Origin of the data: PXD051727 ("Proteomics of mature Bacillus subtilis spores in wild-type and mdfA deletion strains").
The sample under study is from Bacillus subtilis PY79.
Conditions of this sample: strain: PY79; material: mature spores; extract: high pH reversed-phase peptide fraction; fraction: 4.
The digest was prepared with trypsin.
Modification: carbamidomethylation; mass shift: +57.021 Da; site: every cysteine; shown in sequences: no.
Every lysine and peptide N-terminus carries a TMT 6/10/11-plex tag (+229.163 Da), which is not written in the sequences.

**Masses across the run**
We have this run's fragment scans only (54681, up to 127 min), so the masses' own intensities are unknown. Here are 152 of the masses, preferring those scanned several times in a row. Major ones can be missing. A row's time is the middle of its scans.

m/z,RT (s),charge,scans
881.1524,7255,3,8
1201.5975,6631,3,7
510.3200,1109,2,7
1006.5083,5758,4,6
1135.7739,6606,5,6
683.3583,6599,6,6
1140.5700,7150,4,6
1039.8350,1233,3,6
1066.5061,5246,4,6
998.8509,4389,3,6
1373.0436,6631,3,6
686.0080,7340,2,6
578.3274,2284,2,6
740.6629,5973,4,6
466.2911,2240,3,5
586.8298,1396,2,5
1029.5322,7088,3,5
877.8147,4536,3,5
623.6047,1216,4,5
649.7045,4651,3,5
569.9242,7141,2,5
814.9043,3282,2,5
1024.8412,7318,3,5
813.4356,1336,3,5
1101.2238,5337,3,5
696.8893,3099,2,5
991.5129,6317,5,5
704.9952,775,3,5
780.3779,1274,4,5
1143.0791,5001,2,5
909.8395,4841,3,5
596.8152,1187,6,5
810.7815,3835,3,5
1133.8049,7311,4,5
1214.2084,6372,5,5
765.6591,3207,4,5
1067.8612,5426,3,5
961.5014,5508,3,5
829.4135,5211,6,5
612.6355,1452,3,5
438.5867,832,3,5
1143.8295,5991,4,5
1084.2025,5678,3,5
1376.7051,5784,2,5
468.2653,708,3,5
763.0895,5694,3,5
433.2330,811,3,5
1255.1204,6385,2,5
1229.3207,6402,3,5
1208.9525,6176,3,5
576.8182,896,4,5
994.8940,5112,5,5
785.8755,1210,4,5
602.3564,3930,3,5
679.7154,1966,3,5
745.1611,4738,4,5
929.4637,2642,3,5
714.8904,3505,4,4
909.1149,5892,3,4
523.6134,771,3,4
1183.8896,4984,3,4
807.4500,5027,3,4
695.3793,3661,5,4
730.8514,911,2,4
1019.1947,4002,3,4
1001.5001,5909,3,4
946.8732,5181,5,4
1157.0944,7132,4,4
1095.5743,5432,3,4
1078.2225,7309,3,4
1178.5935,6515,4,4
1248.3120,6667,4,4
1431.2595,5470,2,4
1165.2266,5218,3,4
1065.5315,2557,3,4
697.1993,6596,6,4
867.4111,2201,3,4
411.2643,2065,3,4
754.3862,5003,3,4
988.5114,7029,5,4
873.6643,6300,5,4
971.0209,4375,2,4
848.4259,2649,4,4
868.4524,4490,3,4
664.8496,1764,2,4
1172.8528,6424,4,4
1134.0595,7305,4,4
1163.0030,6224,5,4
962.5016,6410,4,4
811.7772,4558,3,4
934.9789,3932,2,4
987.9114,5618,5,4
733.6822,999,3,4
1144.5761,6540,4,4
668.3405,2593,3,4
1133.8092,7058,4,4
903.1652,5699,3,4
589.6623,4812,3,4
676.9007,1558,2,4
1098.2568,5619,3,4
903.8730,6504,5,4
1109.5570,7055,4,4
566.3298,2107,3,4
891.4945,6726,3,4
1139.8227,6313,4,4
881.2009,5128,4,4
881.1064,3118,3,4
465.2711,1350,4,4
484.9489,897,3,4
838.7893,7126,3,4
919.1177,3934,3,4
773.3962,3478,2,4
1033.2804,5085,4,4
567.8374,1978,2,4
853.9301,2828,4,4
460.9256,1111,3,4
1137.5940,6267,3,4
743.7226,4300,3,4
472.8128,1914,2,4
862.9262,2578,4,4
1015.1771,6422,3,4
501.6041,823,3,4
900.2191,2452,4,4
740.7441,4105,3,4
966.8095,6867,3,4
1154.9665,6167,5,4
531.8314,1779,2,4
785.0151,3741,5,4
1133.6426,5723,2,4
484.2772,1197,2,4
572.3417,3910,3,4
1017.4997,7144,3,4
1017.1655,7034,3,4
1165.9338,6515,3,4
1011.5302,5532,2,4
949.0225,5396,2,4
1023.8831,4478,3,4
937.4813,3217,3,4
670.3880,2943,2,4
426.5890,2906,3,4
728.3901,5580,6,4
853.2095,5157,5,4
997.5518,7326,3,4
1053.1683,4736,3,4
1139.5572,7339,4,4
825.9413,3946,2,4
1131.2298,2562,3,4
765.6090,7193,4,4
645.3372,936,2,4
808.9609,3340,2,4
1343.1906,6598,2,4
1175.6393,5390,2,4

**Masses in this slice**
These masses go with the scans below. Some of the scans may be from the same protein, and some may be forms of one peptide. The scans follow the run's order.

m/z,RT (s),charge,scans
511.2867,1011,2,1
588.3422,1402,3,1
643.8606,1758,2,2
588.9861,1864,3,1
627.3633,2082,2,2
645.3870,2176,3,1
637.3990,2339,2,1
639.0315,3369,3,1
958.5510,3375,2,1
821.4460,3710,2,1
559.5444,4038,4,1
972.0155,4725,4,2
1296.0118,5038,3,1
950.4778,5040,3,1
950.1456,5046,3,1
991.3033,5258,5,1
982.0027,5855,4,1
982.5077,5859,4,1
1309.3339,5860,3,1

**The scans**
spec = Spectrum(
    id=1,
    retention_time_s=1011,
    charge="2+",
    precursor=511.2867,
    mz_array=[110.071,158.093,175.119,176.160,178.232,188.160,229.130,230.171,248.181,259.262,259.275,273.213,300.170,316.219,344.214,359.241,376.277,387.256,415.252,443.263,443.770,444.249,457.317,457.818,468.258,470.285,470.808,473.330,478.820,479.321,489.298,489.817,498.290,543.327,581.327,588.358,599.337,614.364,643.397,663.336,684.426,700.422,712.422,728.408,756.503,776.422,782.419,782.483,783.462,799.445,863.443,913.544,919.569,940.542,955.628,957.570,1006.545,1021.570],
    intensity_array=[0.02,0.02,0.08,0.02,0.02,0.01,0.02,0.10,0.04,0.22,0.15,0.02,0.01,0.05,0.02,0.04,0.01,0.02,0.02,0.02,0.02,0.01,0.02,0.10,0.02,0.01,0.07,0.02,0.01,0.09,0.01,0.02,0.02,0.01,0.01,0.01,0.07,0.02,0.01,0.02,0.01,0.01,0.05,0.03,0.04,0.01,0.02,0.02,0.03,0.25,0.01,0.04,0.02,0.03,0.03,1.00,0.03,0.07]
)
Rank 1: NAM[Oxidation]TLAR - probable
Protein: Uncharacterized protein (B4122_0524, A0A165B4K9)
Annotated peaks: cleaved tag = 230.171, y1+ = 175.119, b4-CH4SO+ = 599.337, precursor+ = 1021.570, a1+ = 316.219, b5-CH4SO+ = 712.422, y3+ = 359.241, b6-CH4SO+ = 783.462, b1+ = 344.214, a2+ = 387.256, b3-CH4SO+ = 498.290, y1-NH3+ = 158.093, y2-NH3+ = 229.130, b2+ = 415.252, b4+ = 663.336, y6-CH4SO+ = 614.364, y4-NH3+ = 443.263, y5-CH4SO+ = 543.327, b5+ = 776.422

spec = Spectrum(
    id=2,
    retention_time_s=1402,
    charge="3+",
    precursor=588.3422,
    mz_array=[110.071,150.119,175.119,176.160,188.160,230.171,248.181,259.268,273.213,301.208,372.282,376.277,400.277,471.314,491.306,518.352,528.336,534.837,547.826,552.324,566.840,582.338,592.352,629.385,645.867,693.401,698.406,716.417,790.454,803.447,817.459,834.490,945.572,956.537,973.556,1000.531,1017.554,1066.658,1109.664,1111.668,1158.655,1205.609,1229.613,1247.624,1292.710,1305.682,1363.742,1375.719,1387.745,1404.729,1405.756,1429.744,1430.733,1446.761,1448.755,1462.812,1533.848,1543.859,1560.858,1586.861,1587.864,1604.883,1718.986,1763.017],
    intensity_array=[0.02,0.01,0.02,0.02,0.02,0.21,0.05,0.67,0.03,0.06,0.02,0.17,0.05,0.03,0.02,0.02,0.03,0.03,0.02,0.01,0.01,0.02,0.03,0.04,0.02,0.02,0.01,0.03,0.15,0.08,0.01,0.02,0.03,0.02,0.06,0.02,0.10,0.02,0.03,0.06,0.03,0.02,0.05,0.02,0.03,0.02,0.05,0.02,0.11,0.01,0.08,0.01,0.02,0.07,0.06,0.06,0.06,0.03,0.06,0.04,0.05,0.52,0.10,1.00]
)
Rank 1: AVAGTSTRPTTDK - confident
Protein: Putative rRNA methyltransferase YlbH (ylbH, O34331)
Annotated peaks: precursor+ = 1763.017, cleaved tag = 230.171, y1+ = 376.277, y5+ = 790.454, b12+ = 1387.745, b1+ = 301.208, y12+ = 1462.812, y11+ = 1363.742, b2+ = 400.277, b5+ = 629.385, b3+ = 471.314, b6+ = 716.417, y3+ = 592.352, a1+ = 273.213, b4+ = 528.336, y10+ = 1292.710, y4+ = 693.401, b8-NH3+ = 956.537, y2+ = 491.306, a2+ = 372.282, precursor-H2O+++ = 582.338, b6-H2O+ = 698.406, b7+ = 817.459

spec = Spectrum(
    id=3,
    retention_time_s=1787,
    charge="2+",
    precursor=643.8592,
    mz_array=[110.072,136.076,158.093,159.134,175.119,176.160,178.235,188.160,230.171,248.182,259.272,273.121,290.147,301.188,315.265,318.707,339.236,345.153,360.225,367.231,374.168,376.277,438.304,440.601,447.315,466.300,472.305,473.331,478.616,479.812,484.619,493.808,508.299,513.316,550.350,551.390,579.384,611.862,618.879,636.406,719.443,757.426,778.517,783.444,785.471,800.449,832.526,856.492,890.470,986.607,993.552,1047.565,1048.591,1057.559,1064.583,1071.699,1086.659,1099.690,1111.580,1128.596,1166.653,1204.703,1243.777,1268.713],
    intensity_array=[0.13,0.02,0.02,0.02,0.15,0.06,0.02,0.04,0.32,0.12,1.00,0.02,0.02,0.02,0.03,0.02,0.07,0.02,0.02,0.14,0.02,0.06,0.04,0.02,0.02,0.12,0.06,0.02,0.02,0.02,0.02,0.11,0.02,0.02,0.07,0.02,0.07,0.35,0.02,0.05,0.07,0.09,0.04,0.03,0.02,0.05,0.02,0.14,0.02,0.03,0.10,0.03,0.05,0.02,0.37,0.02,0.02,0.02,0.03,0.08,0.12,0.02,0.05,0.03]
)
Rank 1: HVIGM[Oxidation]ITDR - confident
Protein: Acetoin utilization protein AcuB (acuB, P39066)
Annotated peaks: precursor-CH4SO++ = 611.862, cleaved tag = 230.171, y1+ = 175.119, b1+ = 367.231, y8-CH4SO+ = 856.492, H immonium = 110.072, b2+ = 466.300, y7-CH4SO+ = 757.426, b5-CH4SO+ = 719.443, a1+ = 339.236, b3+ = 579.384, b4+ = 636.406, a2+ = 438.304, b5+ = 783.444, y1-NH3+ = 158.093, a3+ = 551.390, y2+ = 290.147, b4++ = 318.707, y3-NH3+ = 374.168, b6-CH4SO+ = 832.526, y2-NH3+ = 273.121

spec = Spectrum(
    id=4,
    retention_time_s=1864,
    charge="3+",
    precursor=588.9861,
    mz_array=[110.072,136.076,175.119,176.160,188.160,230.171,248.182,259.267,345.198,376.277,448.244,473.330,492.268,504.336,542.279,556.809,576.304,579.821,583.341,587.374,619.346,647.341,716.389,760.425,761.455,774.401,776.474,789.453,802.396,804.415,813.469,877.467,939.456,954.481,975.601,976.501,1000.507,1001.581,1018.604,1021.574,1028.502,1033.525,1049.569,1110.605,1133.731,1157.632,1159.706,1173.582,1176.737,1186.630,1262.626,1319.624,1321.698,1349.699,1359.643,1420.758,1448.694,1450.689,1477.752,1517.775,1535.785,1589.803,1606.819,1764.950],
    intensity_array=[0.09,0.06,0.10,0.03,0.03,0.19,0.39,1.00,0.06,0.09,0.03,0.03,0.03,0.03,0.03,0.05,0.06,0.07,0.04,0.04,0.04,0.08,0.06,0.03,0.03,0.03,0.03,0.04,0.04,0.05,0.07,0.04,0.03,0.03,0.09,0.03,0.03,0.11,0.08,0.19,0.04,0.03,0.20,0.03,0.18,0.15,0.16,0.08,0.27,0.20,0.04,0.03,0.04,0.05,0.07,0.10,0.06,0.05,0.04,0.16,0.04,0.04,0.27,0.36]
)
Rank 1: AM[Oxidation]QALQPEM[Oxidation]QK - probable
Protein: Membrane protein insertase MisCA (misCA, Q01625)
Annotated peaks: precursor+ = 1764.950, cleaved tag = 230.171, y1+ = 376.277, b4+ = 647.341, y5-CH4SO+ = 813.469, b3+ = 576.304, b4-CH4SO+ = 583.341, a4+ = 619.346, y5+ = 877.467, y3-CH4SO+ = 587.374, b5+ = 760.425, y2+ = 504.336, b2+ = 448.244

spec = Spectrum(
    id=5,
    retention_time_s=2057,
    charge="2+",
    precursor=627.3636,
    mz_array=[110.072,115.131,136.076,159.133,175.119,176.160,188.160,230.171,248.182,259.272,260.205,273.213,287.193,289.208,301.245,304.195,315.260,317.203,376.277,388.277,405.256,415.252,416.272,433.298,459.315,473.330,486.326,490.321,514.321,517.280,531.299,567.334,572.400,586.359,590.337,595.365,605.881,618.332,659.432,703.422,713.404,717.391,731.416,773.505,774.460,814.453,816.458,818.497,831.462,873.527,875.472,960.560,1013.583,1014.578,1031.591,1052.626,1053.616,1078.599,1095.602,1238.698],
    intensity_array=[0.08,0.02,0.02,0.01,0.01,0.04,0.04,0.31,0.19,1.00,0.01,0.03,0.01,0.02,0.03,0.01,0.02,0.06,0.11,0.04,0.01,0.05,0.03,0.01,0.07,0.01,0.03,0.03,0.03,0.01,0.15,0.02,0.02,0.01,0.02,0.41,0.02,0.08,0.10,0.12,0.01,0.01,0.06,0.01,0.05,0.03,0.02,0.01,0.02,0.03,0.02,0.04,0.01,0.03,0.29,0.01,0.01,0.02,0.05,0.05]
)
Rank 1: SVDSIM[Oxidation]K - probable
Protein: Acetoin utilization protein AcuB (acuB, P39066)
Annotated peaks: precursor-CH4SO++ = 595.365, cleaved tag = 230.171, b3+ = 531.299, a5+ = 703.422, y1+ = 376.277, y4-CH4SO+ = 659.432, b4+ = 618.332, y2-CH4SO+ = 459.315, b5+ = 731.416, b1+ = 317.203, y5-CH4SO+ = 774.460, a2+ = 388.277, y6-CH4SO+ = 873.527, b6-CH4SO+ = 814.453, b2+ = 416.272, a1+ = 289.208, y3-CH4SO+ = 572.400, a4+ = 590.337, b5-H2O+ = 713.404

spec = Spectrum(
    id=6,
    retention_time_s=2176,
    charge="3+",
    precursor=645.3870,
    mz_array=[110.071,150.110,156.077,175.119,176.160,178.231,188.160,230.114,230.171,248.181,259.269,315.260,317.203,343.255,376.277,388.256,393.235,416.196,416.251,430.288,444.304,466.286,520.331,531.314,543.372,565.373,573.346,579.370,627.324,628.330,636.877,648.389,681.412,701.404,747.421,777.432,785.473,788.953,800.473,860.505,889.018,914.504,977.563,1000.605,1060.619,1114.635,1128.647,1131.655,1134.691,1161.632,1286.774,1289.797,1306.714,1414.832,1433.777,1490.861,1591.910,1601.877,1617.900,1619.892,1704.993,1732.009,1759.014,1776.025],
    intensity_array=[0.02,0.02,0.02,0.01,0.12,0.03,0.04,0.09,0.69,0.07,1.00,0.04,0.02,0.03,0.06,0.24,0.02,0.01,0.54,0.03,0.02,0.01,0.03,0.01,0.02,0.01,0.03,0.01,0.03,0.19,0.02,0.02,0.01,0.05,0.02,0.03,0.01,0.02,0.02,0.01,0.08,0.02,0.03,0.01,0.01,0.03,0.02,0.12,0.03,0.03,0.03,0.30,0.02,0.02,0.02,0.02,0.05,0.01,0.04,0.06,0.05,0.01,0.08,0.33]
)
Rank 1: LTEQVKEQGSK - probable
Protein: NADPH dehydrogenase (namA, P54550)
Annotated peaks: cleaved tag = 230.171, y1+ = 376.277, y10+ = 1591.910, b4+ = 701.404, a1+ = 315.260, y5+ = 777.432, b1+ = 343.255, b3+ = 573.346, b7+ = 1286.774, y3+ = 520.331, y6+ = 1134.691, y4+ = 648.389, y9+ = 1490.861, b8+ = 1414.832, b5+ = 800.473, b2+ = 444.304, y8++ = 681.412, b6++ = 579.370

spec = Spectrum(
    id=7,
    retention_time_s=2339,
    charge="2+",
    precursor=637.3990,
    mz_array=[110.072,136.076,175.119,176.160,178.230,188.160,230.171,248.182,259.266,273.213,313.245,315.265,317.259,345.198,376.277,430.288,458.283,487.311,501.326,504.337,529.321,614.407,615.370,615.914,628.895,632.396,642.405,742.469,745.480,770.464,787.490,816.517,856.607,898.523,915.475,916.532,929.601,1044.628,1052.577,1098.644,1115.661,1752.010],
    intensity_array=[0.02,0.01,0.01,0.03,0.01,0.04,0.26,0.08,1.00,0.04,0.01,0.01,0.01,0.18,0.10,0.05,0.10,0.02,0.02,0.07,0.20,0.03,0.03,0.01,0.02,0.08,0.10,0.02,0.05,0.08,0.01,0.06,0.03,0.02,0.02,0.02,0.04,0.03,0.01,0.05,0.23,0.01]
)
Rank 1: DIAIQQK - confident
Protein: Sensor histidine kinase MalK (malK, O05250)
Annotated peaks: cleaved tag = 230.171, b3+ = 529.321, b1+ = 345.198, b2+ = 458.283, b4+ = 642.405, y1+ = 376.277, b5+ = 770.464, y3+ = 632.396, y2+ = 504.337, y5+ = 816.517, a2+ = 430.288, y4+ = 745.480, y6+ = 929.601, y3-NH3+ = 615.370, a4+ = 614.407, b6+ = 898.523, a3+ = 501.326, y2-NH3+ = 487.311, a5+ = 742.469

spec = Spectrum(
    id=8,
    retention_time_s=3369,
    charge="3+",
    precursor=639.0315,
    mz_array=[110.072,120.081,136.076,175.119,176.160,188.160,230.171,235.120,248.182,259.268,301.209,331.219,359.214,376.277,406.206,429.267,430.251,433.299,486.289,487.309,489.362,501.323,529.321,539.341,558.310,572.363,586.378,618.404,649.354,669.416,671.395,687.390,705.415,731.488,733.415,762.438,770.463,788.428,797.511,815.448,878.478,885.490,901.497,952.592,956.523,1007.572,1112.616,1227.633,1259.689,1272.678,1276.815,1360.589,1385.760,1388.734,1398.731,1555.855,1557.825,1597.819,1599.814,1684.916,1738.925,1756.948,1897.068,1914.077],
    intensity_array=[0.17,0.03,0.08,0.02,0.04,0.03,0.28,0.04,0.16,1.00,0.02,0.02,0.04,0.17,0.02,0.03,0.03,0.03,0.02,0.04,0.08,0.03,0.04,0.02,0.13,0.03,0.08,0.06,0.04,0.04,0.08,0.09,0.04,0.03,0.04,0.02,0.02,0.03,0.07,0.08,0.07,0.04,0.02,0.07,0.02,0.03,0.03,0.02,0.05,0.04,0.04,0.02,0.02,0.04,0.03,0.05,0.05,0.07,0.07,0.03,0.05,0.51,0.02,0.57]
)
Rank 1: LTGADQPGSQIEIK - probable
Protein: Acetoin utilization protein AcuB (acuB, P39066)
Annotated peaks: cleaved tag = 230.171, y1+ = 376.277, b5+ = 687.390, b6+ = 815.448, y2+ = 489.362, y3+ = 618.404, y4+ = 731.488, b4+ = 572.363, b3+ = 501.323

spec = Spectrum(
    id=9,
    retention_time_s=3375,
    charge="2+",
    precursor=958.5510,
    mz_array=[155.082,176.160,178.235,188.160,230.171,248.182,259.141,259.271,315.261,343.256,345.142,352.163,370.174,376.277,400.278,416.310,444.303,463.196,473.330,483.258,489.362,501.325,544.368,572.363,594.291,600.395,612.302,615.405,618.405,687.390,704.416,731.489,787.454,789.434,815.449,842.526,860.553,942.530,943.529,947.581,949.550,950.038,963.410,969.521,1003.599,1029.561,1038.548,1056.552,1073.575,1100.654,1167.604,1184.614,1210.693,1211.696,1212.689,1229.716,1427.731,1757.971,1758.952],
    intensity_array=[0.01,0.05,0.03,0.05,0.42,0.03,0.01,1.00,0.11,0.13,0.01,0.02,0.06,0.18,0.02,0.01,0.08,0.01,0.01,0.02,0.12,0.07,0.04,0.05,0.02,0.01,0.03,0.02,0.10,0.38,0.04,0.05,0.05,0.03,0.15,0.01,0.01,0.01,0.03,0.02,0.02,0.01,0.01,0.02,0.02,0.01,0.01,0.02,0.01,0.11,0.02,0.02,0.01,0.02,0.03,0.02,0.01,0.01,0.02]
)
Rank 1: LTGADQPGSQIEIK at M+1 - confident
Protein: Acetoin utilization protein AcuB (acuB, P39066)
Annotated peaks: cleaved tag = 230.171, b5+ = 687.390, y1+ = 376.277, b6+ = 815.449, b1+ = 343.256, y2+ = 489.362, y8+ = 1100.654, a1+ = 315.261, y3+ = 618.405, b2+ = 444.303, b3+ = 501.325, internal-QPGS = 370.174, y4+ = 731.489, b4+ = 572.363, a6+ = 787.454, a4+ = 544.368, internal-PGSQIE = 612.302, y9-NH3+ isotope = 1212.689, internal-PGSQI = 483.258, b9+ = 1056.552, b10+ = 1184.614, y7+ = 1003.599, b8+ = 969.521, y9-NH3+ = 1211.696, a2+ = 416.310, a3+ = 473.330, internal-PG = 155.082, y5-NH3+ = 842.526, y9-H2O+ = 1210.693, b9-H2O+ = 1038.548, y3-H2O+ = 600.395, internal-TGAD = 345.142

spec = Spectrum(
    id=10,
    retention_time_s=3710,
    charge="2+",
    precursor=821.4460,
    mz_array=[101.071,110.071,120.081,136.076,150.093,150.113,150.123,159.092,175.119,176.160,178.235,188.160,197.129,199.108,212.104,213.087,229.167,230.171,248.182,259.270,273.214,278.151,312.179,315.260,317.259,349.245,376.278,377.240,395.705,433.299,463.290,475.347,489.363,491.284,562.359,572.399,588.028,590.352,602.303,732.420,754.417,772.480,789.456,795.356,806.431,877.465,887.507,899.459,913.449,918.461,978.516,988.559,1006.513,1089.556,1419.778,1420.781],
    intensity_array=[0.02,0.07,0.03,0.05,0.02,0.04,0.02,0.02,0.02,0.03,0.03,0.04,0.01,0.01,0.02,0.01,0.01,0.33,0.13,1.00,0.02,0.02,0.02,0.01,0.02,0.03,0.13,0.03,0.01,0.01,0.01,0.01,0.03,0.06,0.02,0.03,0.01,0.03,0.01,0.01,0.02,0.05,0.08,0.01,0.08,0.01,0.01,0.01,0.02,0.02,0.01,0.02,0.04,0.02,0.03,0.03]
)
Rank 1: FNVTDAEM[Oxidation]LK - confident
Protein: Response regulator aspartate phosphatase E (rapE, P45943)
Annotated peaks: cleaved tag = 230.171, y1+ = 376.278, b5+ = 806.431, precursor-CH4SO++ = 789.456, b2+ = 491.284, y5-CH4SO+ = 772.480, b7+ = 1006.513, y3-CH4SO+ = 572.399, y2+ = 489.363, b3+ = 590.352, b1+ = 377.240, a1+ = 349.245, F immonium = 120.081, a3+ = 562.359, y7-CH4SO+ = 988.559, a7+ = 978.516, b6+ = 877.465, a2+ = 463.290, y6-CH4SO+ = 887.507

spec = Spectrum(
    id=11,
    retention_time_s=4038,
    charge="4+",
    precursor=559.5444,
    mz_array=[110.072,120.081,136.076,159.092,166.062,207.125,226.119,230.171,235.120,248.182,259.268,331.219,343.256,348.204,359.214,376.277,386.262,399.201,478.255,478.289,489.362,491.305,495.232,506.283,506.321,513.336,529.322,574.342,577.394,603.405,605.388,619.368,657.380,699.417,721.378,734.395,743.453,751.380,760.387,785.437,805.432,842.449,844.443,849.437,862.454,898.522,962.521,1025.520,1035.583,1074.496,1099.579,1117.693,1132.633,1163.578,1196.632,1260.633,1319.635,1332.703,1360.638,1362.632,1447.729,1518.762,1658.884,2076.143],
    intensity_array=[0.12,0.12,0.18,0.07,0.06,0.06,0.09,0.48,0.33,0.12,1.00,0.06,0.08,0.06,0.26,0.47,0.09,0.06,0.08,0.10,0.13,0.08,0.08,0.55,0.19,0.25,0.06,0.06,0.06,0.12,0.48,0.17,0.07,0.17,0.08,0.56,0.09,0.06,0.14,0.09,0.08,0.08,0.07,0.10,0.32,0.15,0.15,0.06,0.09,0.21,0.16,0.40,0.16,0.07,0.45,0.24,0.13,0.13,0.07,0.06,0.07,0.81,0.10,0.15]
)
Rank 1: EFLDAGIPHLQM[Oxidation]M[Oxidation]KD - confident
Protein: Uncharacterized N-acetyltransferase YjcF (yjcF, O31628)
Annotated peaks: b4+ = 734.395, b2+ = 506.283, cleaved tag = 230.171, y8-CH4SO+ = 1196.632, b6+ = 862.454, b1+ = 359.214, y8+ = 1260.633, b3+ = 619.368, y7-CH4SO+ = 1099.579, y6-CH4SO+ = 962.521, F immonium = 120.081, H immonium = 110.072, a2+ = 478.289, y5-CH4SO+ = 849.437, b5+ = 805.432, y2+ = 491.305, y4-CH4SO+ = 721.378, y7+ = 1163.578, b6-H2O+ = 844.443, a1+ = 331.219, internal-IPH = 348.204, y3-CH4SO+ = 574.342

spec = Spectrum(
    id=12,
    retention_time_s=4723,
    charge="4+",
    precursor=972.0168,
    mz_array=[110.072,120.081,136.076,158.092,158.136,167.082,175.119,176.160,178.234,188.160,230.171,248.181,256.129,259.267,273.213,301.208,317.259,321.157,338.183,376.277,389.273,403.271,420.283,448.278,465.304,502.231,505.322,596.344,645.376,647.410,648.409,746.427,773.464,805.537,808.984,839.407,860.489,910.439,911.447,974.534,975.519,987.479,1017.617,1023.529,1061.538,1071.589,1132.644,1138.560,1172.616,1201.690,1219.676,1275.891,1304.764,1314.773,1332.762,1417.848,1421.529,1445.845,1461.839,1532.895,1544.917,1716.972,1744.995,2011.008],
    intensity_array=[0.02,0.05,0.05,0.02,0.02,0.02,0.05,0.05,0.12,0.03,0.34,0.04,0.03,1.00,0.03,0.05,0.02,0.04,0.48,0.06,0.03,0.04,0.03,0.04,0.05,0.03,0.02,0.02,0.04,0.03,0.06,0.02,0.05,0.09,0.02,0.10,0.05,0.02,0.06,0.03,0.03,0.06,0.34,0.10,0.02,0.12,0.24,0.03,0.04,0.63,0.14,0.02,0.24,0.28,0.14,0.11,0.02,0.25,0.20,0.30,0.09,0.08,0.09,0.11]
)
Rank 1: KAELEGDIFAPSAIAFDEQSATPVEM[Oxidation]SAEK - possible
Protein: NADPH dehydrogenase (namA, P54550), if the peptide is right
Annotated peaks: b7+ = 1201.690, cleaved tag = 230.171, b10+ = 1532.895, b8+ = 1314.773, b9+ = 1461.839, y8-CH4SO+ = 1071.589, b12+ = 1716.972, y1+ = 376.277, F immonium = 120.081, y4-H2O+ = 645.376, internal-APS = 256.129, y5-CH4SO+ = 746.427, y2+ = 505.322

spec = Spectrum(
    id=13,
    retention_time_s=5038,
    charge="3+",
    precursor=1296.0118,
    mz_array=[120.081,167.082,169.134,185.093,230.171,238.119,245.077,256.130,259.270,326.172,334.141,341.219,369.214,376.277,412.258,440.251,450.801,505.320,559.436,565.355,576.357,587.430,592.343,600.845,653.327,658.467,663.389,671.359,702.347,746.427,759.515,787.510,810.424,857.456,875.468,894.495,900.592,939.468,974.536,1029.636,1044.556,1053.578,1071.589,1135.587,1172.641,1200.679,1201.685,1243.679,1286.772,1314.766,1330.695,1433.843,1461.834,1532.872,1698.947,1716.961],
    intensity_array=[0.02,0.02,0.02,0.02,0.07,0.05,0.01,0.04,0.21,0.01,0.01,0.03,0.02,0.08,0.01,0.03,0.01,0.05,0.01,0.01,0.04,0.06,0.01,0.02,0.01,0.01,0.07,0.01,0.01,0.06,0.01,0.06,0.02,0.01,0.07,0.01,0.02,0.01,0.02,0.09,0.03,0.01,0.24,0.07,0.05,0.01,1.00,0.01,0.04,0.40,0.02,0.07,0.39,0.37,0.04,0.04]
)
Rank 1: KAELEGDIFAPSAIAFDEQSATPVEM[Oxidation]SAEK at M+1 - confident
Protein: NADPH dehydrogenase (namA, P54550)
Annotated peaks: b7+ = 1201.685, b8+ = 1314.766, b9+ = 1461.834, b10+ = 1532.872, y8-CH4SO+ = 1071.589, b5+ = 1029.636, y1+ = 376.277, y4+ = 663.389, a9+ = 1433.843, y8+ = 1135.587, cleaved tag = 230.171, y6-CH4SO+ = 875.468, b3+ = 787.510, y5-CH4SO+ = 746.427, b1+ = 587.430, y2+ = 505.320, y9-CH4SO+ = 1172.641, internal-APS-H2O = 238.119, y3+ = 576.357, internal-APS = 256.130, a8+ = 1286.772, b12+ = 1716.961, b12-H2O+ = 1698.947, internal-PSAIA = 440.251, F immonium = 120.081, internal-PS-H2O = 167.082, b4+ = 900.592, y7-CH4SO+ = 974.536, y5+ = 810.424, internal-PSAI = 369.214, internal-PS = 185.093, y6+ = 939.468, b2+ = 658.467, y10-CH4SO+ = 1243.679, b13++ = 894.495, b7-H2O++ = 592.343, internal-DE = 245.077, b4++ = 450.801, a3+ = 759.515, a1+ = 559.436, internal-PVE = 326.172, internal-AFD = 334.141

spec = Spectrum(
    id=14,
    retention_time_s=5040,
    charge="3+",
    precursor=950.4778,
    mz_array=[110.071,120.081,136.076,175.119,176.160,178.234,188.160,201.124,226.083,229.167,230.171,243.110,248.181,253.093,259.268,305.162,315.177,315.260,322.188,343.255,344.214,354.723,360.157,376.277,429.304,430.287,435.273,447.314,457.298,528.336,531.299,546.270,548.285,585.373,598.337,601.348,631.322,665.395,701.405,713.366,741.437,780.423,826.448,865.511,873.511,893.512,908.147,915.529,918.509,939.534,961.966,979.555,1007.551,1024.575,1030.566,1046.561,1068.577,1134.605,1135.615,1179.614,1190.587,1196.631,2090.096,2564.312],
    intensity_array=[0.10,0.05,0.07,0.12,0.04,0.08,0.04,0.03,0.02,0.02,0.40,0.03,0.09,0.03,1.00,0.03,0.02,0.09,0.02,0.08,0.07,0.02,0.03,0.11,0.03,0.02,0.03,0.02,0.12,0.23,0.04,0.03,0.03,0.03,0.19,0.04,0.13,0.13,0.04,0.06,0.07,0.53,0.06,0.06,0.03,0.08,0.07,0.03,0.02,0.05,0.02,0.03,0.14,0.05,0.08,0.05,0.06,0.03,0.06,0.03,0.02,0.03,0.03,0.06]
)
Rank 1: NIAHDINQM[Oxidation]QNQQEIIDYLFR at M+1 - likely or NIAHDINQM[Oxidation]QN[Deamidated]QQEIIDYLFR - unlikely or NIAHDINQM[Oxidation]Q[Deamidated]NQQEIIDYLFR - unlikely or NIAHDINQM[Oxidation]QNQ[Deamidated]QEIIDYLFR - unlikely
The 1 Da shift has two readings: isotope or deamidation.
Protein: Uncharacterized protein YbfF (ybfF, O31446)
Annotated peaks for the leading candidate: b5+ = 780.423, cleaved tag = 230.171, b3+ = 528.336, y4+ = 598.337, b7+ = 1007.551, b4+ = 665.395, b2+ = 457.298, y1+ = 175.119, H immonium = 110.071, b6+ = 893.512, Y immonium = 136.076, b1+ = 344.214, y8+ = 1068.577, b8+ = 1135.615, y5+ = 713.366, a6+ = 865.511, y6+ = 826.448, y7+ = 939.534, F immonium = 120.081, a2+ = 429.304, a7+ = 979.555, y9-NH3+ = 1179.614, internal-HD = 253.093, internal-NQ = 243.110, y2-NH3+ = 305.162, y3+ = 435.273, y9+ = 1196.631, y2+ = 322.188

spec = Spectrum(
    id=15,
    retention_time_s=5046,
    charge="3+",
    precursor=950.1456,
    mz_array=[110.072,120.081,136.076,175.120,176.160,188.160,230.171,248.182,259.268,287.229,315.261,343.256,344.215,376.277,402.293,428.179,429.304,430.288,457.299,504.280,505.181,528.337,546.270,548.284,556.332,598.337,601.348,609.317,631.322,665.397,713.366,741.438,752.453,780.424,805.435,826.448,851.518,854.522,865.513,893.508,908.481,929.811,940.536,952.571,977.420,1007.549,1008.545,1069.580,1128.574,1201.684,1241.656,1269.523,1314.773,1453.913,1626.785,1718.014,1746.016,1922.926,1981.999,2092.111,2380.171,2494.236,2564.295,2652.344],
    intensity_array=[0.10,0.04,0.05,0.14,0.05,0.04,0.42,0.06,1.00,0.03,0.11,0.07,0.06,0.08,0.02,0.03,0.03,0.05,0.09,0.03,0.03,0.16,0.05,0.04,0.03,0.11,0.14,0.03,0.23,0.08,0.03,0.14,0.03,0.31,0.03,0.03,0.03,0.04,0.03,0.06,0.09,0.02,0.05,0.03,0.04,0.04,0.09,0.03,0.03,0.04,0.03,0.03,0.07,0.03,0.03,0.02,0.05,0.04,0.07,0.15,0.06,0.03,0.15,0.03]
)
Rank 1: NIAHDINQM[Oxidation]QNQQEIIDYLFR - confident
Protein: Uncharacterized protein YbfF (ybfF, O31446)
Annotated peaks: cleaved tag = 230.171, b5+ = 780.424, b3+ = 528.337, y1+ = 175.120, y4+ = 598.337, H immonium = 110.072, b2+ = 457.299, b4+ = 665.397, b1+ = 344.215, b6+ = 893.508, Y immonium = 136.076, F immonium = 120.081, b7+ = 1007.549, y5+ = 713.366, b7++ = 504.280, y6+ = 826.448, a6+ = 865.513, a2+ = 429.304

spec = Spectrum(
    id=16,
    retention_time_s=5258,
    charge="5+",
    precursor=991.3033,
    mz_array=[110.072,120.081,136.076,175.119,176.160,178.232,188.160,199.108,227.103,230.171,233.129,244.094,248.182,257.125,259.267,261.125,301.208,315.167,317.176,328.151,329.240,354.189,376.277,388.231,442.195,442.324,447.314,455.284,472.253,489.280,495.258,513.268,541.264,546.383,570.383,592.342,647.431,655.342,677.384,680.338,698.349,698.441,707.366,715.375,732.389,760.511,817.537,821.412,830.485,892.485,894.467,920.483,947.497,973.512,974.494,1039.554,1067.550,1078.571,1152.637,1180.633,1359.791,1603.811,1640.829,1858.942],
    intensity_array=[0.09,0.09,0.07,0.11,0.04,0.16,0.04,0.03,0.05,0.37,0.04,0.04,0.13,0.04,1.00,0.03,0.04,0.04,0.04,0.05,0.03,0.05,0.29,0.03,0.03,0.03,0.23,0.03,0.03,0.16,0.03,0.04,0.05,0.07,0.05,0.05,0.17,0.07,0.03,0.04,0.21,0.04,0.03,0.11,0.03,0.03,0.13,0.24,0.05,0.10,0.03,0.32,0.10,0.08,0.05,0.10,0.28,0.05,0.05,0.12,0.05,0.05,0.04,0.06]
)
Rank 1: unknown

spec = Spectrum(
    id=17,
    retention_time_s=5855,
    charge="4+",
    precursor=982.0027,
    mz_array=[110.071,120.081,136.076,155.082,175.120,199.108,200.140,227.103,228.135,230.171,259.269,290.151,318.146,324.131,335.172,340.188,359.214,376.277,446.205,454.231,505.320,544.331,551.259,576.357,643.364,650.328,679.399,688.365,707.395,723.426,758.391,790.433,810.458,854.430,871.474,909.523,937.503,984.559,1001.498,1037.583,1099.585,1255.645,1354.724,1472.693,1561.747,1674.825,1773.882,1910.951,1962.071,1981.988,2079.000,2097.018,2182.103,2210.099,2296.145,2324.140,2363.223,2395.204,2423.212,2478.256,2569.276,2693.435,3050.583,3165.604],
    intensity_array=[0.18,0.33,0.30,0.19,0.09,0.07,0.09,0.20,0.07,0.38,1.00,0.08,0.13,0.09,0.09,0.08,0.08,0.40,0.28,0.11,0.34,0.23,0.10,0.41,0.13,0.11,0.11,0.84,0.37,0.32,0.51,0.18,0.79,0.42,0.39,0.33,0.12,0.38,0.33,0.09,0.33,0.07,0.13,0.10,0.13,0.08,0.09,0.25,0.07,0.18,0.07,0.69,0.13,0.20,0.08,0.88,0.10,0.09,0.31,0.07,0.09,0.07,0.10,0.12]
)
Rank 1: EQGVDLIDCSSGALVHADINVFPGYQVSFAEK at M+1 - confident
Protein: NADPH dehydrogenase (namA, P54550)
Annotated peaks: b20+ = 2324.140, y5+ = 810.458, b18+ = 2097.018, b5+ = 758.391, y3+ = 576.357, y1+ = 376.277, b6+ = 871.474, b7+ = 984.559, cleaved tag = 230.171, y2+ = 505.320, F immonium = 120.081, b8+ = 1099.585, y6+ = 909.523, y4+ = 723.426, b21+ = 2423.212, Y immonium = 136.076, internal-PGYQ = 446.205, b16+ = 1910.951, b19+ = 2210.099, internal-PG = 155.082, b17+ = 1981.988, H immonium = 110.071, y10+ = 1354.724, internal-PGY = 318.146, b13+ = 1561.747, b4+ = 643.364, a19+ = 2182.103, b12-H2O+ = 1472.693, b15+ = 1773.882, y7+ = 1037.583, internal-HAD = 324.131, internal-IN-CO = 200.140, a21+ = 2395.204, a20+ = 2296.145, b1+ = 359.214, b14+ = 1674.825, internal-IN = 228.135, b18-H2O+ = 2079.000

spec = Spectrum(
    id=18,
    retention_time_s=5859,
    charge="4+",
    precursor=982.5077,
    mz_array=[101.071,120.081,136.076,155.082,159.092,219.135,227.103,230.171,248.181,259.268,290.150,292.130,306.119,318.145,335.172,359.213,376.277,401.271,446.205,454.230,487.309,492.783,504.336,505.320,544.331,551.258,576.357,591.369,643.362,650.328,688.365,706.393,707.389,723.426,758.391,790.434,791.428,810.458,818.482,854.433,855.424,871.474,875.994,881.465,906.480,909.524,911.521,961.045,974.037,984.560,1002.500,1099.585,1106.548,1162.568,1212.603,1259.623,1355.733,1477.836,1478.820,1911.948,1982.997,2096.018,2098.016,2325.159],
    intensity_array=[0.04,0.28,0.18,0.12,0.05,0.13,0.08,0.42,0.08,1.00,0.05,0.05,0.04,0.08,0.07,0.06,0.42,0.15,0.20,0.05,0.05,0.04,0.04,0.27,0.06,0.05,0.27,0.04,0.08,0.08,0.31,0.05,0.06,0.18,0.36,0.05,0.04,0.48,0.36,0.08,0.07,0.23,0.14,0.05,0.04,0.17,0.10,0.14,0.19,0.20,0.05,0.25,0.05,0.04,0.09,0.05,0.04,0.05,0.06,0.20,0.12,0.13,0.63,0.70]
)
Rank 1: EQGVDLIDCSSGALVHADINVFPGYQVSFAEK at M+3 - likely or EQGVDLIDCSSGALVHADIN[Deamidated]VFPGYQVSFAEK at M+2 - unlikely
The 1 Da shift has two readings: isotope or deamidation.
Protein: NADPH dehydrogenase (namA, P54550)
Annotated peaks for the leading candidate: y5+ = 810.458, cleaved tag = 230.171, y1+ = 376.277, b5+ = 758.391, F immonium = 120.081, y2+ = 505.320, y3+ = 576.357, b8+ = 1099.585, b6+ = 871.474, internal-PGYQ = 446.205, b7+ = 984.560, y4+ = 723.426, Y immonium = 136.076, y6+ = 909.524, internal-PGY = 318.145, b4+ = 643.362, b1+ = 359.213, y2-H2O+ = 487.309, y4-NH3+ = 706.393, b9+ = 1259.623, b20++ = 1162.568, Q immonium = 101.071

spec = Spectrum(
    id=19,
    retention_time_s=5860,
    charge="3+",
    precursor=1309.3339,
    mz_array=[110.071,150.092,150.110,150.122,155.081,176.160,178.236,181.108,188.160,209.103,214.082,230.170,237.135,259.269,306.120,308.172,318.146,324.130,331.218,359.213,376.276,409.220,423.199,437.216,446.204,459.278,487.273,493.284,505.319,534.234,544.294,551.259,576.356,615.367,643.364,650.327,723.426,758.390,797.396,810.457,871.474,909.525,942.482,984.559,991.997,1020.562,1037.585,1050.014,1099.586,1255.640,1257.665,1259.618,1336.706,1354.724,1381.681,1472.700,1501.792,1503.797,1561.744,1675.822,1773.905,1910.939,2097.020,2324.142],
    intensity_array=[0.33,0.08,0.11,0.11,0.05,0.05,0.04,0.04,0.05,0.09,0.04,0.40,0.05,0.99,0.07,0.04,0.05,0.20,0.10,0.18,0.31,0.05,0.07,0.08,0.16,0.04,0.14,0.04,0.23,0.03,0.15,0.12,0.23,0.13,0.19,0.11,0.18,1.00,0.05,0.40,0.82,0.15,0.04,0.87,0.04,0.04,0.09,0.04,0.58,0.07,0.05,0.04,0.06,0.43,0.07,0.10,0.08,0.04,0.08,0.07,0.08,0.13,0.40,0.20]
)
Rank 1: EQGVDLIDCSSGALVHADINVFPGYQVSFAEK at M+2 - probable
Protein: NADPH dehydrogenase (namA, P54550)
Annotated peaks: b5+ = 758.390, b7+ = 984.559, b6+ = 871.474, b8+ = 1099.586, y10+ = 1354.724, cleaved tag = 230.170, y5+ = 810.457, b18+ = 2097.020, H immonium = 110.071, y1+ = 376.276, y3+ = 576.356, y2+ = 505.319, internal-HAD = 324.130, b20+ = 2324.142, b4+ = 643.364, y4+ = 723.426, b1+ = 359.213, internal-PGYQ = 446.204, y6+ = 909.525, b3+ = 544.294, b2+ = 487.273, a4+ = 615.367, b16+ = 1910.939, b12-H2O+ = 1472.700, a1+ = 331.218, internal-HA = 209.103, y7+ = 1037.585, b13+ = 1561.744, b15+ = 1773.905, y11+ = 1501.792, internal-HADI = 437.216, internal-VHAD = 423.199, y10-H2O+ = 1336.706, internal-VH = 237.135, internal-PGY = 318.146, internal-PG = 155.081, y9+ = 1257.665, b9+ = 1259.618, a2+ = 459.278, internal-VHA = 308.172, internal-HA-CO = 181.108, y7-NH3+ = 1020.562

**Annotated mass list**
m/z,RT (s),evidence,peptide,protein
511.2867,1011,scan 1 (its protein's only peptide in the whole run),NAM[Oxidation]TLAR,Uncharacterized protein (A0A165B4K9) (rests on one peptide)
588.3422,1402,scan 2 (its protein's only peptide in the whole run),AVAGTSTRPTTDK,ylbH (rests on one peptide)
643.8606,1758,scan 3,HVIGM[Oxidation]ITDR,acuB
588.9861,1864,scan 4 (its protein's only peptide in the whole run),AM[Oxidation]QALQPEM[Oxidation]QK,misCA (rests on one peptide)
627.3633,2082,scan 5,SVDSIM[Oxidation]K,acuB
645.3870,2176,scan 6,LTEQVKEQGSK,namA
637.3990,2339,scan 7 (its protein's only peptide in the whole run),DIAIQQK,malK (rests on one peptide)
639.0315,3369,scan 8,LTGADQPGSQIEIK,acuB
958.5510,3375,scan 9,LTGADQPGSQIEIK at M+1,acuB
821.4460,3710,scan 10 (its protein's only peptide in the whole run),FNVTDAEM[Oxidation]LK,rapE (rests on one peptide)
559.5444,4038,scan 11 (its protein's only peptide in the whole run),EFLDAGIPHLQM[Oxidation]M[Oxidation]KD,yjcF (rests on one peptide)
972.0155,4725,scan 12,KAELEGDIFAPSAIAFDEQSATPVEM[Oxidation]SAEK (uncertain),"namA, if the peptide is right"
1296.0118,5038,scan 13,KAELEGDIFAPSAIAFDEQSATPVEM[Oxidation]SAEK at M+1,namA
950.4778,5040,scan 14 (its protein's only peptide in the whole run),NIAHDINQM[Oxidation]QNQQEIIDYLFR at M+1 (uncertain),ybfF (rests on one peptide)
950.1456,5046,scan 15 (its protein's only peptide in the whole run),NIAHDINQM[Oxidation]QNQQEIIDYLFR,ybfF (rests on one peptide)
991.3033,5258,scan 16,not assigned,-
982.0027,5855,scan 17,EQGVDLIDCSSGALVHADINVFPGYQVSFAEK at M+1,namA
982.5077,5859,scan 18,EQGVDLIDCSSGALVHADINVFPGYQVSFAEK at M+3 (uncertain),namA
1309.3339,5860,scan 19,EQGVDLIDCSSGALVHADINVFPGYQVSFAEK at M+2,namA

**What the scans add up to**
- Scans 3, 5, 8 and 9: 3 peptides of Acetoin utilization protein AcuB (acuB, P39066). These scans cover residues 43-51, 73-79 and 130-143 of its 214 residues.
- Scans 6, 13, 17, 18 and 19: 3 peptides of NADPH dehydrogenase (namA, P54550). These scans cover residues 88-98, 109-138 and 240-271 of its 338 residues. Scan 12 may belong here too.